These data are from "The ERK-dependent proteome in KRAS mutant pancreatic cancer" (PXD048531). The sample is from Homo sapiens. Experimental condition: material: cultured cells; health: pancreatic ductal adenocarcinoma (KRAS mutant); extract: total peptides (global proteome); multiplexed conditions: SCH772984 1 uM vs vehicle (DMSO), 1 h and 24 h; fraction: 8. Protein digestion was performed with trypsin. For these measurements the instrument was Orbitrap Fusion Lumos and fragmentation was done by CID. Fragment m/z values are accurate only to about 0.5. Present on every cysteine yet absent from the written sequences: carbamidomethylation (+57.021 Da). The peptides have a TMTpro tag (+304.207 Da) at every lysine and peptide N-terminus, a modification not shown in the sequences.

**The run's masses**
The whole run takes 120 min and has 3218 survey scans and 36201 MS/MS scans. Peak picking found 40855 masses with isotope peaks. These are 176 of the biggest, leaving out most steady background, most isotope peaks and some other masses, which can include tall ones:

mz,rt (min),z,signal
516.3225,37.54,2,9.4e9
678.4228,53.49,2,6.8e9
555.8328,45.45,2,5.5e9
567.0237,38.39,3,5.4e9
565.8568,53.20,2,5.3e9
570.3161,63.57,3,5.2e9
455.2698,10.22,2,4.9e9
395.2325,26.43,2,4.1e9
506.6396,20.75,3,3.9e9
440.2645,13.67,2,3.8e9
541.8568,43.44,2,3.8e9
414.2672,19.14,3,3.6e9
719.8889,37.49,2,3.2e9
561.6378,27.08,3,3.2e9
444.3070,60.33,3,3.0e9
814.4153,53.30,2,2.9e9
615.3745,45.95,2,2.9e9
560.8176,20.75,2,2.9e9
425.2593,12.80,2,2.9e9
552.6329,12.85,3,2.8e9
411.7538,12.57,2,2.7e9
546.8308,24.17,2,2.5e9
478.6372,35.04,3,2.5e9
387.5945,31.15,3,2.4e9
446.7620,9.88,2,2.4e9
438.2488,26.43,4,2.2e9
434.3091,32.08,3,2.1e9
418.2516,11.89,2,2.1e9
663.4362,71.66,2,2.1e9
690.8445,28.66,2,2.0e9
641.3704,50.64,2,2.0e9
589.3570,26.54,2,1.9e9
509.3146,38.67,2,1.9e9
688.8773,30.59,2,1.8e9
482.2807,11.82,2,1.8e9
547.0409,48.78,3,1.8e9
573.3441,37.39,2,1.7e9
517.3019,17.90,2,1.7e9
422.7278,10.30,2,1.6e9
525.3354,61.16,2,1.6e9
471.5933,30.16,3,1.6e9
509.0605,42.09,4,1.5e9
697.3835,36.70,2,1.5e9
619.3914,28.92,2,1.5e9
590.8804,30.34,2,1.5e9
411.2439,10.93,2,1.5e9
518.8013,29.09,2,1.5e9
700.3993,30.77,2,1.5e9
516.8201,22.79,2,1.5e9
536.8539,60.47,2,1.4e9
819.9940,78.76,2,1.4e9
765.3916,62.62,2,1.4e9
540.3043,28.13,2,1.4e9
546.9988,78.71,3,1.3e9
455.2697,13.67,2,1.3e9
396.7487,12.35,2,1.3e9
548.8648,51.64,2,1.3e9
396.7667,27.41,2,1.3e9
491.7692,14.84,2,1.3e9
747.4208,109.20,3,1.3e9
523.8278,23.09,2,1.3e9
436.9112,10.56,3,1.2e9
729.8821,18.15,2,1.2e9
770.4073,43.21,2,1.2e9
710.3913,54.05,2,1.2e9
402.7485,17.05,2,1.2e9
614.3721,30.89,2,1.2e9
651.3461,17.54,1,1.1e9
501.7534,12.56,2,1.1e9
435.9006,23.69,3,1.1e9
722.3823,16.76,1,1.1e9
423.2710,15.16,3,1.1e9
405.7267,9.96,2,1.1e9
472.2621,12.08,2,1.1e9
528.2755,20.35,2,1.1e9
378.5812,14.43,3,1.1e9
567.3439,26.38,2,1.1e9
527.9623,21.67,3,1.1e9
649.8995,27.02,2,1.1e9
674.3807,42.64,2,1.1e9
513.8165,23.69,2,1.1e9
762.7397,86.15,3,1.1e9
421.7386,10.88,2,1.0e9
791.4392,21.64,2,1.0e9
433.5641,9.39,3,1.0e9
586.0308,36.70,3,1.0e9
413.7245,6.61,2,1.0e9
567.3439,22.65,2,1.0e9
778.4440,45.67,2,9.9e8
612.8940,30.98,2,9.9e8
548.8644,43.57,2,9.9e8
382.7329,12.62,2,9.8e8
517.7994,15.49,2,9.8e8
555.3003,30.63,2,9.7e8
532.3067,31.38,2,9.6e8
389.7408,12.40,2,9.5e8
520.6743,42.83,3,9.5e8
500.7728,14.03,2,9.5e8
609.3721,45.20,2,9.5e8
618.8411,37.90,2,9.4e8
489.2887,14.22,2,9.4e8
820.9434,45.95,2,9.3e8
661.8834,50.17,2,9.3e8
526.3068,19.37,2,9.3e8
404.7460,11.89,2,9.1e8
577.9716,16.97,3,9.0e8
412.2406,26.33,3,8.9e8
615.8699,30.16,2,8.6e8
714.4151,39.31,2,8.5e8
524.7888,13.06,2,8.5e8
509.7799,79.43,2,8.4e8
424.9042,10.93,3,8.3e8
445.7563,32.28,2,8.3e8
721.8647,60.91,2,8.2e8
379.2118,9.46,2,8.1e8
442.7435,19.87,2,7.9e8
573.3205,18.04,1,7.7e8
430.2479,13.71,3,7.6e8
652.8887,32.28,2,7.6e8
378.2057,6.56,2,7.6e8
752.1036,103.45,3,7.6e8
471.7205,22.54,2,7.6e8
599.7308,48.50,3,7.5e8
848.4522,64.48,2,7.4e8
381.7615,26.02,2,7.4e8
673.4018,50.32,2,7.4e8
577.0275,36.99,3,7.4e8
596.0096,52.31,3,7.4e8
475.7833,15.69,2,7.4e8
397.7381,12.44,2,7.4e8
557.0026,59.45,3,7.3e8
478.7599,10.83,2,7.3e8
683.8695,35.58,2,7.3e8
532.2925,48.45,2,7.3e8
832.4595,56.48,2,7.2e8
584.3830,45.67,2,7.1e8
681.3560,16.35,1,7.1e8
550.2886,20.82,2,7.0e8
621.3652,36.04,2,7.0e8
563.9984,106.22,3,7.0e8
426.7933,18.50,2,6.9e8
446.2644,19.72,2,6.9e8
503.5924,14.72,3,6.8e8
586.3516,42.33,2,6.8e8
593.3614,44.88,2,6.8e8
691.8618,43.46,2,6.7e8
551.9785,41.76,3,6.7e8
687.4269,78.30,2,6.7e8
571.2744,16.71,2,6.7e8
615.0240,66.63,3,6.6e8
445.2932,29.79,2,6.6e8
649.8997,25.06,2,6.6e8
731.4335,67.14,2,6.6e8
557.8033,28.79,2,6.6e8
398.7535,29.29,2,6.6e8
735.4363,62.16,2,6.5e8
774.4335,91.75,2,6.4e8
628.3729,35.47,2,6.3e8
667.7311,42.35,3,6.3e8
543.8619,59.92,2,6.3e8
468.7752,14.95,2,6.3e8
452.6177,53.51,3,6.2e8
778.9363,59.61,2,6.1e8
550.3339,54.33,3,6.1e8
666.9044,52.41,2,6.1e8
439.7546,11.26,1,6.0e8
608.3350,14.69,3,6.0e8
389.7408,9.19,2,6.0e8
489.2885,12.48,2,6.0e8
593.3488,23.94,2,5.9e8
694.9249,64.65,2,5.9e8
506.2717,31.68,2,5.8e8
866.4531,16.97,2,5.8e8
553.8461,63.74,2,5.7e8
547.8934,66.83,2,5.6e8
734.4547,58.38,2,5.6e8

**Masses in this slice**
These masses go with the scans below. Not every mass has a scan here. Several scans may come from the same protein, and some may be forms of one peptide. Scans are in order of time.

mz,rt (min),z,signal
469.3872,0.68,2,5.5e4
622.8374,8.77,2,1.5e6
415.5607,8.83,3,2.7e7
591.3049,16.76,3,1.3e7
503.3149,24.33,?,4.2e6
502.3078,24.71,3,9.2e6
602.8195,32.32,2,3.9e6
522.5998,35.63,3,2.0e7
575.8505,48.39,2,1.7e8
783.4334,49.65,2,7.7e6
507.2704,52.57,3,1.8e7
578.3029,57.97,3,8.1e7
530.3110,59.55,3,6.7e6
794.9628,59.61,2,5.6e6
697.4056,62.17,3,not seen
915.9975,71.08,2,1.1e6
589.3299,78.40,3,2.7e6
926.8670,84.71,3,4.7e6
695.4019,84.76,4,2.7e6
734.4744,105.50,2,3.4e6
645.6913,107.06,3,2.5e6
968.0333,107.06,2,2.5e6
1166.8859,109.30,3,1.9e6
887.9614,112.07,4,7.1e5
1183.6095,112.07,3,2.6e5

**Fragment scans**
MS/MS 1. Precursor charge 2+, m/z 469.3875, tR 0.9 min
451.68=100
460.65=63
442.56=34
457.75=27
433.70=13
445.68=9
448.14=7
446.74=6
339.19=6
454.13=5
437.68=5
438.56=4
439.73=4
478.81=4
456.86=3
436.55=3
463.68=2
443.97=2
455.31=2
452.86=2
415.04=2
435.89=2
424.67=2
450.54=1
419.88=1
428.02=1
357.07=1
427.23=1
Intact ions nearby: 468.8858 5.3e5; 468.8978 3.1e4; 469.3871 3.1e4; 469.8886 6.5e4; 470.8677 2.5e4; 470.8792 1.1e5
Interpretation: no reliable match

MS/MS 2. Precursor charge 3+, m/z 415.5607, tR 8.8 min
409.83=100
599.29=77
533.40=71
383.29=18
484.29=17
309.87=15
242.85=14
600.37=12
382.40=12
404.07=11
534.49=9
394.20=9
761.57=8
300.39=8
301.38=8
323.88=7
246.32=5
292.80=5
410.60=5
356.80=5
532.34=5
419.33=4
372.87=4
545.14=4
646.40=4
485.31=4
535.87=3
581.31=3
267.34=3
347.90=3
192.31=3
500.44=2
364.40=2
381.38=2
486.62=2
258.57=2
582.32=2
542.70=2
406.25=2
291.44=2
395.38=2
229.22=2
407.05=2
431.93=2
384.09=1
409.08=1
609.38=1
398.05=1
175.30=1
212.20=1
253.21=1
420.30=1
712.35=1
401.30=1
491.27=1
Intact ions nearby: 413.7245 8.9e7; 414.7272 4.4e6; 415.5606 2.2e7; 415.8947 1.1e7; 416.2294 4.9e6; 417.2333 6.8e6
Interpretation: NNIDTHAR (confidence 0.99)
Annotation: 192.31 y3++ | 242.85 y4++ | 246.32 y2 | 300.39 y5++ | 356.80 y6++ | 381.38 b4++ | 383.29 y3 | 384.09 y3 isotope | 409.83 precursor-H2O+++ | 419.33 b1 | 420.30 b1 isotope | 484.29 y4 | 485.31 y4 isotope | 500.44 b6++ | 533.40 b2 | 534.49 b2 isotope | 535.87 b7++ | 581.31 y5-H2O | 599.29 y5 | 600.37 y5 isotope | 646.40 b3 | 761.57 b4

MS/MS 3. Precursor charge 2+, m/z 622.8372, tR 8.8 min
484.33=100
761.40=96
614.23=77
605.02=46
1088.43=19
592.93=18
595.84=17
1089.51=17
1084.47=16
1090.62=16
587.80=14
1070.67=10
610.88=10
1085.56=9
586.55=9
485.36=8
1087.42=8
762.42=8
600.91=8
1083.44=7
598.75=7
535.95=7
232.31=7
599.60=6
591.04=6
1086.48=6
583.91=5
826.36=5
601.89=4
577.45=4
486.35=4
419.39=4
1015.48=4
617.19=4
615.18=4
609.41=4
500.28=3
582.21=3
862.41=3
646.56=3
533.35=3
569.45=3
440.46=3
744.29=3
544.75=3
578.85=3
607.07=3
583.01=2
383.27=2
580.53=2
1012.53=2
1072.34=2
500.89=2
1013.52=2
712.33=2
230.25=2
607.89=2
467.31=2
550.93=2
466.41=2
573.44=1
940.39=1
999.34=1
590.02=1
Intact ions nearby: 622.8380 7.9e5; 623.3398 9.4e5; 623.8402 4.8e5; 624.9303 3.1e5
Same neutral mass as scan 2, at another charge and at about the same time. The peaks in common include that scan's b1, b2, b3, b4, y3 and y4.
Interpretation: NNIDTHAR (confidence 0.99)
Annotation: 383.27 y3 | 419.39 b1 | 484.33 y4 | 485.36 y4 isotope | 533.35 b2 | 614.23 precursor-H2O++ | 646.56 b3 | 761.40 b4 | 762.42 b4 isotope | 826.36 y7 | 862.41 b5 | 1070.67 b7

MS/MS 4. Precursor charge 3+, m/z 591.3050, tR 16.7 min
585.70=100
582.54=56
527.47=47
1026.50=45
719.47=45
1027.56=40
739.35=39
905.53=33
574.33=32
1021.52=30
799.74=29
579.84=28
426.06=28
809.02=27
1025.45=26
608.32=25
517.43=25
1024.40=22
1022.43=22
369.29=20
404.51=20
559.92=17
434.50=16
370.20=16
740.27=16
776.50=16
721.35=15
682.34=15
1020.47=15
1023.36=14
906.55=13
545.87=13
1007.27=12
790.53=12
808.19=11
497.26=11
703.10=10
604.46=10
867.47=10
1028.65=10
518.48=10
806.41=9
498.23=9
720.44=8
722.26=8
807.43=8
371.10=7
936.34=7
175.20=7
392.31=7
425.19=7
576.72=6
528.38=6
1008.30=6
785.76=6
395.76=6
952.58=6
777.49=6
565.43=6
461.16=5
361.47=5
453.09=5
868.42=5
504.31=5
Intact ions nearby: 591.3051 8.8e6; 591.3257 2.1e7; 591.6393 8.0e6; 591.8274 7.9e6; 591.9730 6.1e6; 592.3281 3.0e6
Interpretation: VISDGEQGGQQGHR (confidence 0.99)
Annotation: 175.20 y1 | 369.29 y3 | 434.50 y8++ | 497.26 y4 | 517.43 b2 or b7++ | 527.47 y10++ | 545.87 b8++ | 565.43 b9-H2O++ | 574.33 b9++ | 585.70 precursor-H2O+++ | 604.46 b3 | 608.32 y5-NH3 | 682.34 y6 | 719.47 b4 | 720.44 b4 isotope | 739.35 y7 | 740.27 y7 isotope | 776.50 b5 | 777.49 b5 isotope | 790.53 b13-H2O++ | 799.74 b13++ | 867.47 y8 | 868.42 y8 isotope | 905.53 b6 | 906.55 b6 isotope

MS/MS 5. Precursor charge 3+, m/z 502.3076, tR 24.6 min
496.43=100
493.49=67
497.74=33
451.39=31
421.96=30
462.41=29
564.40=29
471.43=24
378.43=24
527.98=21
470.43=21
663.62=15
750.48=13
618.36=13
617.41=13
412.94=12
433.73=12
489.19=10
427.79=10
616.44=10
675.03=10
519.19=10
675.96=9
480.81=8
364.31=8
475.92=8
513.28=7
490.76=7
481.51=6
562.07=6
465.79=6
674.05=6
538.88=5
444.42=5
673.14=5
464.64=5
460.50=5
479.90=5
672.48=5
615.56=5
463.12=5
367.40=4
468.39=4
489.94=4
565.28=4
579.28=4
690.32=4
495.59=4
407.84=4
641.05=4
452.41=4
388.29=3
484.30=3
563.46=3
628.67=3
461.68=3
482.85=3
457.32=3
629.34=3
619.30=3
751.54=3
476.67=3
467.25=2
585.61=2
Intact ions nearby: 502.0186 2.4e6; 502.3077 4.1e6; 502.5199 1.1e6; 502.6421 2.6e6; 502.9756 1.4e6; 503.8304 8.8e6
Interpretation: NQAHSVLK (confidence 0.98)
Annotation: 378.43 b4++ | 412.94 b5-H2O++ | 421.96 b5++ | 451.39 y1 | 452.41 y1 isotope | 462.41 b6-H2O++ | 471.43 b6++ | 496.43 precursor-H2O+++ | 527.98 b7++ | 564.40 y2 | 565.28 y2 isotope | 618.36 b3 | 619.30 b3 isotope | 663.62 y3 | 750.48 y4 | 751.54 y4 isotope

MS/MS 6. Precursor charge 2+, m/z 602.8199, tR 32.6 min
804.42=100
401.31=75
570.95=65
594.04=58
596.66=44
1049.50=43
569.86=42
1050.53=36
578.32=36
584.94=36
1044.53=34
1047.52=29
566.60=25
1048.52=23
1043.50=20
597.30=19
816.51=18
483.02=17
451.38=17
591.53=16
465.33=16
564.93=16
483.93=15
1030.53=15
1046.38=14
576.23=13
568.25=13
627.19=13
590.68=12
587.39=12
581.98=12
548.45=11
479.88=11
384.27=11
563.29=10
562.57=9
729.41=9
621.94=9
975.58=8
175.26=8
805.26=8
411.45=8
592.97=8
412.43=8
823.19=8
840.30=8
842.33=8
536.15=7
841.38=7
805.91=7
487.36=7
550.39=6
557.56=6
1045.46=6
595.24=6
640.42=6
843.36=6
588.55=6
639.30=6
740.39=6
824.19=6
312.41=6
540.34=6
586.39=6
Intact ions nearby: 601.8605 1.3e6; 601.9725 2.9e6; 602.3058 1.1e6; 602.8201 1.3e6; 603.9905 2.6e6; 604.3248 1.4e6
Interpretation: CLPEPER (confidence 0.85)
Annotation: 175.26 y1 | 384.27 y3-NH3 | 401.31 y3 | 465.33 b1 | 550.39 a2 | 578.32 b2 | 594.04 precursor-H2O++ | 627.19 y5 | 740.39 y6 | 804.42 b4 | 805.26 b4 isotope | 1030.53 b6

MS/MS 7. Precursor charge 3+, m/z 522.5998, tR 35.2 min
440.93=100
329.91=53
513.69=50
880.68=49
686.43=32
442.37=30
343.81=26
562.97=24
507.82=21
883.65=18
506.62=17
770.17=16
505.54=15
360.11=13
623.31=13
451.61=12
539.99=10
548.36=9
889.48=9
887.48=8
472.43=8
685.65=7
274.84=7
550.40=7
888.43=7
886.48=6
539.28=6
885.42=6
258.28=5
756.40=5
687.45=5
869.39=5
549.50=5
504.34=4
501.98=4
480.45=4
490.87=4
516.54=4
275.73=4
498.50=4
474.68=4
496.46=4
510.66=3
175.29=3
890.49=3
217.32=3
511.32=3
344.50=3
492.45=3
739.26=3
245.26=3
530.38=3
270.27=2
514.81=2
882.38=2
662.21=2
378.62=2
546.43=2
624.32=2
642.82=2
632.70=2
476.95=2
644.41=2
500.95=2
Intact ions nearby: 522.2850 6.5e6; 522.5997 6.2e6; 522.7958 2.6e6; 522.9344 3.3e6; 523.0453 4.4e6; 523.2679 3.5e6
Interpretation: HPFPCPTSYR (confidence 0.80)
Annotation: 175.29 y1 | 343.81 b3++ | 440.93 y7++ | 442.37 b1 | 472.43 b5++ | 505.54 y8-H2O++ | 539.28 b2 | 562.97 y9++ | 623.31 y5 | 624.32 y5 isotope | 686.43 b3 | 687.45 b3 isotope | 880.68 y7

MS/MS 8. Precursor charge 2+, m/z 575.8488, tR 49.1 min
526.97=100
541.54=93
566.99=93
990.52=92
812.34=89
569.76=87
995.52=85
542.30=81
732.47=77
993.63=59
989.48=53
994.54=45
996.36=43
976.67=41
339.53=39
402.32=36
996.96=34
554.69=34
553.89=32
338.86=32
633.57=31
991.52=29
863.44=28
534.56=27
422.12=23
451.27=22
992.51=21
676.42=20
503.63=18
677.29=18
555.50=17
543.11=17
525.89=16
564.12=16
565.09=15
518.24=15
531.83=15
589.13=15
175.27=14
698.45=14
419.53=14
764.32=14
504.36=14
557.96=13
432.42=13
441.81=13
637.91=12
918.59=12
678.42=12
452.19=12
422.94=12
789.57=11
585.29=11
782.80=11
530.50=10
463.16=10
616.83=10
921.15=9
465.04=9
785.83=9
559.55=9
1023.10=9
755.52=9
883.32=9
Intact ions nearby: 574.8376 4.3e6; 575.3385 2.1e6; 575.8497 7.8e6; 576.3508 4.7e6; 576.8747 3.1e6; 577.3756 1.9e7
Interpretation: GTAVVPFR (confidence 0.90)
Annotation: 175.27 y1 | 419.53 y3 | 463.16 b2 | 518.24 y4 | 534.56 b3 | 566.99 precursor-H2O++ | 633.57 b4 | 732.47 b5 | 789.57 y7 | 976.67 b7

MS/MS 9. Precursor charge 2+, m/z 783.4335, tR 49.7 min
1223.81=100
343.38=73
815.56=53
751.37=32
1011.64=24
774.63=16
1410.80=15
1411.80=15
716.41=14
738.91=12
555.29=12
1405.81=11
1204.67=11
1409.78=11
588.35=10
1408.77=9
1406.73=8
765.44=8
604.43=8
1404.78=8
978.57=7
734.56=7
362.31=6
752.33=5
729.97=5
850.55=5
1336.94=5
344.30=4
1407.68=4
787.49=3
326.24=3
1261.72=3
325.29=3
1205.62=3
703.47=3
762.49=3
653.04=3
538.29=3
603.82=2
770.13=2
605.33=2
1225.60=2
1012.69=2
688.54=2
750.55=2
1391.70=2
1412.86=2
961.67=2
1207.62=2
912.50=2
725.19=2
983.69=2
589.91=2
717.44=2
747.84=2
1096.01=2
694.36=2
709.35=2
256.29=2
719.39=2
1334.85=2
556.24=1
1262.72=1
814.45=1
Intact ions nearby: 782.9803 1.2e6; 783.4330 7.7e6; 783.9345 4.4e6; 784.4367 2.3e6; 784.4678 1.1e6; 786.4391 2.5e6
Interpretation: GPEQVPVPDPAR (confidence 0.99)
Annotation: 325.29 y3-H2O | 326.24 y3-NH3 | 343.38 y3 | 362.31 b1 | 538.29 y5-NH3 | 555.29 y5 | 556.24 y5 isotope | 588.35 b3 | 688.54 a4 | 716.41 b4 | 717.44 b4 isotope | 734.56 y7-NH3 | 751.37 y7 | 752.33 y7 isotope | 774.63 precursor-H2O++ | 787.49 a5 | 815.56 b5 | 850.55 y8 | 912.50 b6 | 978.57 y9 | 1011.64 b7 | 1012.69 b7 isotope | 1204.67 y11 | 1223.81 b9 | 1391.70 b11

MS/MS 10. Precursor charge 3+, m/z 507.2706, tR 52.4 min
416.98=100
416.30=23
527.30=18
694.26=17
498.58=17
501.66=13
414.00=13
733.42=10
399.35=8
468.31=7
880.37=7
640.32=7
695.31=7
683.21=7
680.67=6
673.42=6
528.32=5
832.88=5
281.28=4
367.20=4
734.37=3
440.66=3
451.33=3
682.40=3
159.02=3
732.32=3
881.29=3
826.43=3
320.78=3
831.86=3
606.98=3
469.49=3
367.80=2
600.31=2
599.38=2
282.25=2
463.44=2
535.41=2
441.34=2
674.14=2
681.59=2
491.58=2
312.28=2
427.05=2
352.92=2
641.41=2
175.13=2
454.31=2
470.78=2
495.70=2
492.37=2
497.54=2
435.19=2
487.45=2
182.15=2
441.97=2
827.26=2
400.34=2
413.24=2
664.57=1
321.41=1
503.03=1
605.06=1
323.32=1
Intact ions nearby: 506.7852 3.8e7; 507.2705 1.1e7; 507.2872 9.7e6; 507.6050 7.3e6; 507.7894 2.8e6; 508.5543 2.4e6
Interpretation: YPEWLQSHR (confidence 0.99)
Annotation: 159.02 imm(W) | 320.78 y5++ | 399.35 y3 | 400.34 y3 isotope | 414.00 y6++ | 468.31 b1 | 469.49 b1 isotope | 501.66 precursor-H2O+++ | 527.30 y4 | 528.32 y4 isotope | 640.32 y5 | 641.41 y5 isotope | 673.42 b8++ | 694.26 b3 | 695.31 b3 isotope | 826.43 y6 | 827.26 y6 isotope | 880.37 b4 | 881.29 b4 isotope

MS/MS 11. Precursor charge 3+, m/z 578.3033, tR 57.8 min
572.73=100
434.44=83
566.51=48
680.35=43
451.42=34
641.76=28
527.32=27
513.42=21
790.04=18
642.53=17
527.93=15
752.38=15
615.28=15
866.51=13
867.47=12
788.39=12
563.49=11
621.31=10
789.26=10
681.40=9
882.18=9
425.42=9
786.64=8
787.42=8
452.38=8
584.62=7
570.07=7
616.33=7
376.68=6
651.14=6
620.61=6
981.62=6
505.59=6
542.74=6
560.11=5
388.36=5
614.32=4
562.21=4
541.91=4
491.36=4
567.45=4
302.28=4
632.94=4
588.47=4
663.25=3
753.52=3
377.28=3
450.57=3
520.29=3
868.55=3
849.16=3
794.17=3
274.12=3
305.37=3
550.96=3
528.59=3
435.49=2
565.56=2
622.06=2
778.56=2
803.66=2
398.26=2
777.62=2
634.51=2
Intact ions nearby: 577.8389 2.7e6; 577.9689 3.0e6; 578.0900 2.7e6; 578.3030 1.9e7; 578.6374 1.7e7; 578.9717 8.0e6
Interpretation: FYHDWNDK (confidence 0.99)
Annotation: 425.42 b4-H2O++ or y4-NH3++ | 434.44 b4++ | 451.42 y1 | 491.36 y5++ | 527.32 b5++ | 566.51 y2 | 567.45 y2 isotope | 572.73 precursor-H2O+++ | 615.28 b2 | 616.33 b2 isotope | 641.76 b7++ or y7++ | 680.35 y3 | 681.40 y3 isotope | 752.38 b3 | 753.52 b3 isotope | 866.51 y4 | 981.62 y5

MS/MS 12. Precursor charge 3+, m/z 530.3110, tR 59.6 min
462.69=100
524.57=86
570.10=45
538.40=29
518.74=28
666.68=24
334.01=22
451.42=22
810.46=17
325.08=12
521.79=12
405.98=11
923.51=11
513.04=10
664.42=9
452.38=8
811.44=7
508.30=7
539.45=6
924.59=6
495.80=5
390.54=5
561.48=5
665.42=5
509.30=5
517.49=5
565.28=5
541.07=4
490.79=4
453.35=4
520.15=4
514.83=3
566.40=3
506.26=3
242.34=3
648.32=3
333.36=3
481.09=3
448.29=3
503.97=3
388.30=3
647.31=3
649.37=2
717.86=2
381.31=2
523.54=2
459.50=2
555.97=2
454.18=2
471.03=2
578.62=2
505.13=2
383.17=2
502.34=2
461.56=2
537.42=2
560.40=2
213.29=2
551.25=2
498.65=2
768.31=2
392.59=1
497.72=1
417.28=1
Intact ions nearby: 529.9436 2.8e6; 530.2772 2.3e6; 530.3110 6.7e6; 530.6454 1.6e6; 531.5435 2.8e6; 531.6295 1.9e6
Interpretation: VQDYIQSK (confidence 0.95)
Annotation: 334.01 y3++ | 405.98 b4++ | 451.42 y1 | 452.38 y1 isotope | 462.69 b5++ | 524.57 precursor-H2O+++ | 538.40 y2 | 539.45 y2 isotope | 570.10 b7++ | 647.31 b3 | 810.46 b4 | 811.44 b4 isotope | 923.51 b5

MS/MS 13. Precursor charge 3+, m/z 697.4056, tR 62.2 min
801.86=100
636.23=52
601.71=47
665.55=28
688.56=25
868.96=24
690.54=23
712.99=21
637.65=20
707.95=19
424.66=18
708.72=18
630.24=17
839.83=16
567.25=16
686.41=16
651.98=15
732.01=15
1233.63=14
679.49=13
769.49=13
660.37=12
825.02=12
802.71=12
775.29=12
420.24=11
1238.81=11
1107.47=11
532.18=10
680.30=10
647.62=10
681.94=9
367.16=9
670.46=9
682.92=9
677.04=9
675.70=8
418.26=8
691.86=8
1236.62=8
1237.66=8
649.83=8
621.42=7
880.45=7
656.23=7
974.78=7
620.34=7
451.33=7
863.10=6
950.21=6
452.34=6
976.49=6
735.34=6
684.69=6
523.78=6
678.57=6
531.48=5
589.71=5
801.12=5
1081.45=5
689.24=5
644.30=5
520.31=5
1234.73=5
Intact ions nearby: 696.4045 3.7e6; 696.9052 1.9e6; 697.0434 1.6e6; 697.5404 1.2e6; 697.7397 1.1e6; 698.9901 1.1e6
Interpretation: none found

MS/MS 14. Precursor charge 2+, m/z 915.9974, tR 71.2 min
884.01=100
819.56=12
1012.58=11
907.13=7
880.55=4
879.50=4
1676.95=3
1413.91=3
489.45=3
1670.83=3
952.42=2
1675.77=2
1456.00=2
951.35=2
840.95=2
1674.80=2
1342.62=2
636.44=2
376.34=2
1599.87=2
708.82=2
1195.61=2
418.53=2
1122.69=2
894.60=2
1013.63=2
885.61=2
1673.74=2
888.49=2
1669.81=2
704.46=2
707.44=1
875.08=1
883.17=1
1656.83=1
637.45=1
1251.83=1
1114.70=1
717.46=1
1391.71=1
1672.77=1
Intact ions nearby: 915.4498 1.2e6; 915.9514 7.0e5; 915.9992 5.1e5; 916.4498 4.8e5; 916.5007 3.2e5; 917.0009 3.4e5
Interpretation: LSAQDPVVAVAEDGR (confidence 0.90)
Annotation: 819.56 b5 | 907.13 precursor-H2O++ | 1012.58 y10 | 1013.63 y10 isotope | 1114.70 b8 | 1413.91 y14

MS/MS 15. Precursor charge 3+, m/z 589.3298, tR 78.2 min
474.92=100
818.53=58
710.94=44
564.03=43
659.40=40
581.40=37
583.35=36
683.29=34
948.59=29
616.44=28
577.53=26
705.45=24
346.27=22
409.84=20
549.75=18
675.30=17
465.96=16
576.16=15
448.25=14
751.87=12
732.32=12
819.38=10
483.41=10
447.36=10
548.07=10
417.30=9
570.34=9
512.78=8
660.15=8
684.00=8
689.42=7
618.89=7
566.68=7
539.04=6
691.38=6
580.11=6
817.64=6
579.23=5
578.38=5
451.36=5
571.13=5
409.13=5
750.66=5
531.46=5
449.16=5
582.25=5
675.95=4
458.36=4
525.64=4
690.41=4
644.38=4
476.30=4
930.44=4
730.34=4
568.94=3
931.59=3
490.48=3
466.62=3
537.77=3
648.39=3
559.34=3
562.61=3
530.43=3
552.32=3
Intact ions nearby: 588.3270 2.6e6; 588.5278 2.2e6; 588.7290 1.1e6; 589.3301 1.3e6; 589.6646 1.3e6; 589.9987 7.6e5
Interpretation: TLGEIPTYGLAGNR (confidence 0.99)
Annotation: 346.27 y3 | 417.30 y4 | 465.96 y9-H2O++ | 474.92 y9++ | 530.43 y5 | 531.46 y10++ | 570.34 y6-NH3 | 581.40 b8-H2O++ | 583.35 precursor-H2O+++ | 618.89 b9++ | 675.30 b10++ | 705.45 b4 | 710.94 b11++ | 818.53 b5 | 819.38 b5 isotope | 948.59 y9

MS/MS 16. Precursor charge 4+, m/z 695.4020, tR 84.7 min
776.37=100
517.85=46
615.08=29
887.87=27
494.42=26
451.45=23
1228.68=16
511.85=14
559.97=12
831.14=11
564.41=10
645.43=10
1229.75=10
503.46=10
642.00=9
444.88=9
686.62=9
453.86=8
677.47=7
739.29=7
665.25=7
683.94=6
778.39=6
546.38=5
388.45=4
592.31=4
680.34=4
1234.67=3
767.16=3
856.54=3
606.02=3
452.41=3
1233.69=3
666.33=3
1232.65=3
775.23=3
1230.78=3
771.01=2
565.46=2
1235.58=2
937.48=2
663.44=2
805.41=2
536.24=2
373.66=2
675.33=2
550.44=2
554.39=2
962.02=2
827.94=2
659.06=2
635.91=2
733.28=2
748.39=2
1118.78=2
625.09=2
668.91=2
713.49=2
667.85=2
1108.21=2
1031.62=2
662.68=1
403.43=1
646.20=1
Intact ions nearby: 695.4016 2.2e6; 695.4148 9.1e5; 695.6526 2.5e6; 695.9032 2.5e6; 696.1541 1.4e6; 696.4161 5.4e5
Interpretation: EDQQTVLKPQFYEIK (confidence 0.99)
Annotation: 451.45 y1 | 452.41 y1 isotope | 453.86 b5++ | 503.46 b6++ | 517.85 b8+++ | 546.38 y2-H2O | 559.97 b7++ | 564.41 y2 | 565.46 y2 isotope | 606.02 y7-H2O++ | 615.08 y7++ | 677.47 b3 | 767.16 b8-H2O++ | 776.37 b8++ | 805.41 b4 | 831.14 y8++ | 856.54 y4 | 887.87 y9++ | 937.48 y10++ | 1228.68 y7 | 1229.75 y7 isotope

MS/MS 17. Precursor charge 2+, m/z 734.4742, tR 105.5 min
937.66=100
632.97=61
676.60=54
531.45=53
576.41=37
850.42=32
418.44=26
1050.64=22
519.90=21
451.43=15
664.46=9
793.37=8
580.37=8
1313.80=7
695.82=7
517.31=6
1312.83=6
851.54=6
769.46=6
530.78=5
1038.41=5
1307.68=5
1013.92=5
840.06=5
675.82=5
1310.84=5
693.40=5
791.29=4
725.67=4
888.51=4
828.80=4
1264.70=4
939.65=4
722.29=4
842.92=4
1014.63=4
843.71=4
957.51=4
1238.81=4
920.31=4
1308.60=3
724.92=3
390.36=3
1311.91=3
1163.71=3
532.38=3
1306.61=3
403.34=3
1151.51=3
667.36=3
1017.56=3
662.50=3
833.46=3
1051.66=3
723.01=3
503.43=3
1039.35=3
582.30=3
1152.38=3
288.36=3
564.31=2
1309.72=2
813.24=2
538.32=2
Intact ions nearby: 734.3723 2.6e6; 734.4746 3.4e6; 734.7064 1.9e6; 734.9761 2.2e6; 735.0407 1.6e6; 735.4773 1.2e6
Interpretation: LIPFLEK (confidence 0.90)
Annotation: 390.36 a1 | 418.44 b1 | 451.43 y1 | 503.43 a2 | 531.45 b2 | 532.38 b2 isotope | 580.37 y2 | 693.40 y3 | 888.51 b5 | 937.66 y5 | 1017.56 b6 | 1050.64 y6 | 1051.66 y6 isotope

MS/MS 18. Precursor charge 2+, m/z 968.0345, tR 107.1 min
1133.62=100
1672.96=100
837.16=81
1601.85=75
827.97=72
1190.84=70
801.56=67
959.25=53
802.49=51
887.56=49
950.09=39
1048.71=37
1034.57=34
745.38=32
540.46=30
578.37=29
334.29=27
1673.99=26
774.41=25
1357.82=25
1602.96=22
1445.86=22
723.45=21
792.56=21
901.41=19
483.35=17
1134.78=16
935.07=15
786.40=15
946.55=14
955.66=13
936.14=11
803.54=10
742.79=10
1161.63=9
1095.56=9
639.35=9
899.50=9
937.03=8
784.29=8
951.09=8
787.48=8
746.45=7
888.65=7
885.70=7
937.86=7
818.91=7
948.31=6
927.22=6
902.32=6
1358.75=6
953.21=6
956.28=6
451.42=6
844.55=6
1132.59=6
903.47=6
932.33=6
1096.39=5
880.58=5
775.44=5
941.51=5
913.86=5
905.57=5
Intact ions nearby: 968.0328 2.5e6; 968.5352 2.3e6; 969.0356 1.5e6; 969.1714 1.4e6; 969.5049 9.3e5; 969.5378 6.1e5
Interpretation: ATTPVIM[Oxidation]VGPGTGVAPF (confidence 0.99)
Annotation: 334.29 y3 | 578.37 b3 | 745.38 y8 | 774.41 b5 | 775.44 b5 isotope | 784.29 y9-H2O | 887.56 b6 | 888.65 b6 isotope | 901.41 y10 | 902.32 y10 isotope | 959.25 precursor-H2O++ | 1034.57 b7 | 1048.71 y11 | 1133.62 b8 | 1134.78 b8 isotope | 1161.63 y12 | 1190.84 b9 | 1357.82 y14 | 1358.75 y14 isotope | 1445.86 b12 | 1601.85 b14 | 1602.96 b14 isotope | 1672.96 b15 | 1673.99 b15 isotope

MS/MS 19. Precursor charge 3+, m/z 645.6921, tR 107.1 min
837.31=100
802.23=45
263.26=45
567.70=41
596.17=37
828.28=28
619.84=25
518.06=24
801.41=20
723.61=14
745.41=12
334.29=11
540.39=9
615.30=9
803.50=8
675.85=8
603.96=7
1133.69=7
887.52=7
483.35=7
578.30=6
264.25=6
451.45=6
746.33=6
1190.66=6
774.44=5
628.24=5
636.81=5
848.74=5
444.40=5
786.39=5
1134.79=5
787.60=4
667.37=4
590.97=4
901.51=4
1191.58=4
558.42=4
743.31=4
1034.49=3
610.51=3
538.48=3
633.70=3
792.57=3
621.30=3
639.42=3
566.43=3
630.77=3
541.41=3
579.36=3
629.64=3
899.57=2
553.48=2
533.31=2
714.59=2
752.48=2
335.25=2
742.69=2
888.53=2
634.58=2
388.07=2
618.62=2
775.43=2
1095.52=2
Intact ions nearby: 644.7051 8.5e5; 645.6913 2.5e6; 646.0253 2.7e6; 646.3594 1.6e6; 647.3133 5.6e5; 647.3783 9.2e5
Same neutral mass as scan 18, at another charge and at about the same time. Shared peaks include scan 18's b5, b6, b7, b8, b9, y3, y8 and y10.
Interpretation: ATTPVIM[Oxidation]VGPGTGVAPF (confidence 0.99)
Annotation: 263.26 y2 | 334.29 y3 | 518.06 b7++ | 567.70 b8++ | 578.30 b3 | 579.36 b3 isotope | 596.17 b9++ | 723.61 b12++ | 745.41 y8 | 746.33 y8 isotope | 774.44 b5 | 775.43 b5 isotope | 801.41 b14++ | 828.28 b15-H2O++ | 837.31 b15++ | 887.52 b6 | 888.53 b6 isotope | 901.51 y10 | 1034.49 b7 | 1133.69 b8 | 1134.79 b8 isotope | 1190.66 b9 | 1191.58 b9 isotope

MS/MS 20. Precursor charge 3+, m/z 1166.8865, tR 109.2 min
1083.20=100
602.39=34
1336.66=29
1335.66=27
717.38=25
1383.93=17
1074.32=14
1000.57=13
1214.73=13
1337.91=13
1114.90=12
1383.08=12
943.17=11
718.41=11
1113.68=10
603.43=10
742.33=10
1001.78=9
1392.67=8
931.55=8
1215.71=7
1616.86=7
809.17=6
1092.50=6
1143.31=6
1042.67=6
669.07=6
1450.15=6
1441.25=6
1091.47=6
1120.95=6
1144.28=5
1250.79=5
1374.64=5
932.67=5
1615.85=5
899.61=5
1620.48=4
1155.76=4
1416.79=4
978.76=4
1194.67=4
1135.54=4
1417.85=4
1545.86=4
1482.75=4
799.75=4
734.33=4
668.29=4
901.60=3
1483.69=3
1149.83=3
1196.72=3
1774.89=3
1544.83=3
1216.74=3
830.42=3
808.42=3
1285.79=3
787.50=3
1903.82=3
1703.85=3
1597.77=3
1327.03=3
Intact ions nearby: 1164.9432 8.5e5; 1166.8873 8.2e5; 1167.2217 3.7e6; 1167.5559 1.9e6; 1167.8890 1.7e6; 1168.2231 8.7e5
Interpretation: STFFNVLTN[Deamidated]SQASAENFPFCTIDPNESR (confidence 0.75); or STFFNVLTNSQASAEN[Deamidated]FPFCTIDPNESR (confidence 0.10); or STFFNVLTNSQ[Deamidated]ASAENFPFCTIDPNESR (confidence 0.10)
Annotation (best match): 602.39 y5 | 603.43 y5 isotope | 717.38 y6 | 718.41 y6 isotope | 742.33 y12++ | 787.50 b4 | 830.42 y7 | 901.60 b5 | 931.55 y8 | 932.67 y8 isotope | 943.17 b15-H2O++ | 1000.57 b6 | 1091.47 y9 | 1113.68 b7 | 1196.72 b8-H2O | 1214.73 b8 | 1215.71 b8 isotope | 1335.66 y11 | 1383.08 b22-H2O++ or b22-NH3++ | 1416.79 b10 | 1417.85 b10 isotope | 1482.75 y12 | 1483.69 y12 isotope | 1544.83 b11 | 1615.85 b12

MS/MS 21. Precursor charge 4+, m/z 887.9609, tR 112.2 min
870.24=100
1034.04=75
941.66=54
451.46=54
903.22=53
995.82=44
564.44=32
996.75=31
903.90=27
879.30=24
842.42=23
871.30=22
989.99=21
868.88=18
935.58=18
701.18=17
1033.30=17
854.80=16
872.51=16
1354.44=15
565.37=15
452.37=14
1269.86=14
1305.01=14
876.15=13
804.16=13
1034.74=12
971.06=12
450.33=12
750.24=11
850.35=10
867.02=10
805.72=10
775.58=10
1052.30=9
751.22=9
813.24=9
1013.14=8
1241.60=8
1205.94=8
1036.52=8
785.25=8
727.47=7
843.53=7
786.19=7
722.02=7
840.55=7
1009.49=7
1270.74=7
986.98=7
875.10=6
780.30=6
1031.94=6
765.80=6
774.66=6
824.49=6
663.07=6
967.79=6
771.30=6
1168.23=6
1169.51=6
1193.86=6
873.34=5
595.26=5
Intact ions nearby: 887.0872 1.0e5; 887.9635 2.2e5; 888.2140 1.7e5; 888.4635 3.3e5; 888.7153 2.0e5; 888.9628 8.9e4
Interpretation: DVQNTFYDIVAELGAMEHAQAVDYIK (confidence 0.90)
Annotation: 451.46 y1 | 452.37 y1 isotope | 564.44 y2 | 565.37 y2 isotope | 727.47 y3 | 824.49 y4-H2O | 840.55 y12++ | 842.42 y4 | 843.53 y4 isotope | 868.88 y13++ | 935.58 b14++ | 941.66 y5 | 971.06 b15++ | 989.99 y15++ | 1009.49 b6 | 1036.52 b16++ | 1169.51 b18++ | 1193.86 y8-H2O | 1305.01 b21++ | 1354.44 b22++

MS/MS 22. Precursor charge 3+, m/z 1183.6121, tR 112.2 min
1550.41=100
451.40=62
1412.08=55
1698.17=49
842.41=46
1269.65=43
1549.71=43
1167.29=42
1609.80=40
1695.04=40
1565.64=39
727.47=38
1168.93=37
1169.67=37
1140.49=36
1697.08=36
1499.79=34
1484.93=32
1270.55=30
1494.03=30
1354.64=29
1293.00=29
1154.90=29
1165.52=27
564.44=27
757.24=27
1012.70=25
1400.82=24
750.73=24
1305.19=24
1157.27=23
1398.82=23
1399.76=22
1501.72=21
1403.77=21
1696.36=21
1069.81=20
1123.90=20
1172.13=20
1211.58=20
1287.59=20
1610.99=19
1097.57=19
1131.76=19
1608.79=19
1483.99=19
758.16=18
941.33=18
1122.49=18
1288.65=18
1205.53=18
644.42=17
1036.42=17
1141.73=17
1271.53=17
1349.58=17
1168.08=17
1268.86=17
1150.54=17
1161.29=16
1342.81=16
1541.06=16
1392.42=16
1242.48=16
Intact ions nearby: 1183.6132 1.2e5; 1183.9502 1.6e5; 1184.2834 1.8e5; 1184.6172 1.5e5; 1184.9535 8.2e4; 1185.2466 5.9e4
The same neutral mass as scan 21, in a different charge state and at about the same time. The peaks in common include scan 21's b16++, b18++, b22++, y1, y2, y3 and y4.
Interpretation: DVQNTFYDIVAELGAMEHAQAVDYIK (confidence 0.99)
Annotation: 451.40 y1 | 564.44 y2 | 727.47 y3 | 842.41 y4 | 1012.70 y6 | 1036.42 b16++ | 1131.76 y18++ | 1140.49 y7 | 1169.67 b18++ | 1205.53 b19++ | 1211.58 y8 | 1287.59 b8 | 1288.65 b8 isotope | 1354.64 b22++ | 1400.82 b9 | 1412.08 b23++ | 1499.79 b10 | 1549.71 b25++ | 1565.64 y25++ | 1608.79 y11

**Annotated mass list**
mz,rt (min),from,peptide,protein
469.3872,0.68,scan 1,unlabelled,-
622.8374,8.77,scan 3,NNIDTHAR,NRDC
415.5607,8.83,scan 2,NNIDTHAR,NRDC
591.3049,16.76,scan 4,VISDGEQGGQQGHR,SLC38A10
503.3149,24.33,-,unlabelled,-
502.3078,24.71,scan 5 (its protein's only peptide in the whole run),NQAHSVLK,PHF3 (rests on one peptide)
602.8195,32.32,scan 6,CLPEPER,TRIM33
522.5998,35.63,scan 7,HPFPCPTSYR (uncertain),"POR, if the peptide is right"
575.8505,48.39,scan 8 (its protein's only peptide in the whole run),GTAVVPFR,ZNF217 (rests on one peptide)
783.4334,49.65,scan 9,GPEQVPVPDPAR,SLC38A10
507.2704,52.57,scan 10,YPEWLQSHR,PEX19
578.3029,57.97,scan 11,FYHDWNDK,OLA1
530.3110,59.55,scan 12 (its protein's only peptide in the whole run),VQDYIQSK,PFKFB2 (rests on one peptide)
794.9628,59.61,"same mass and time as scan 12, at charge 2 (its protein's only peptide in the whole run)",VQDYIQSK,PFKFB2 (rests on one peptide)
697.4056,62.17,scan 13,unlabelled,-
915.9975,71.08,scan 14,LSAQDPVVAVAEDGR,SLC38A10
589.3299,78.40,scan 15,TLGEIPTYGLAGNR,SART1
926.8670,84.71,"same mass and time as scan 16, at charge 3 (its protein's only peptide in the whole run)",EDQQTVLKPQFYEIK,NOL10 (rests on one peptide)
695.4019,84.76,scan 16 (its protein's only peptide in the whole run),EDQQTVLKPQFYEIK,NOL10 (rests on one peptide)
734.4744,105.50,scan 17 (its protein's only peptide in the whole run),LIPFLEK,CTDSPL2 (rests on one peptide)
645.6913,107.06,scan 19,ATTPVIM[Oxidation]VGPGTGVAPF,POR
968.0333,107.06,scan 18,ATTPVIM[Oxidation]VGPGTGVAPF,POR
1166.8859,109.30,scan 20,STFFNVLTN[Deamidated]SQASAENFPFCTIDPNESR (site uncertain),OLA1
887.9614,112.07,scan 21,DVQNTFYDIVAELGAMEHAQAVDYIK,POR
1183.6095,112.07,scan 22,DVQNTFYDIVAELGAMEHAQAVDYIK,POR

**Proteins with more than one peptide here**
- Scans 4, 9 and 14: 3 peptides of Solute carrier family 38 member 10 (SLC38A10, Q9HBR0). These scans cover residues 428-442, 854-865 and 963-976 of its 1119 residues.
- Scans 11 and 20: 2 peptides of Obg-like ATPase 1 (OLA1, Q9NTK5). These scans cover residues 36-63 and 202-209 of its 396 residues.
- Scans 18, 19, 21 and 22: 2 peptides of NADPH--cytochrome P450 reductase (POR, P16435). These scans cover residues 524-540 and 638-663 of its 677 residues. Scan 7 may belong here too.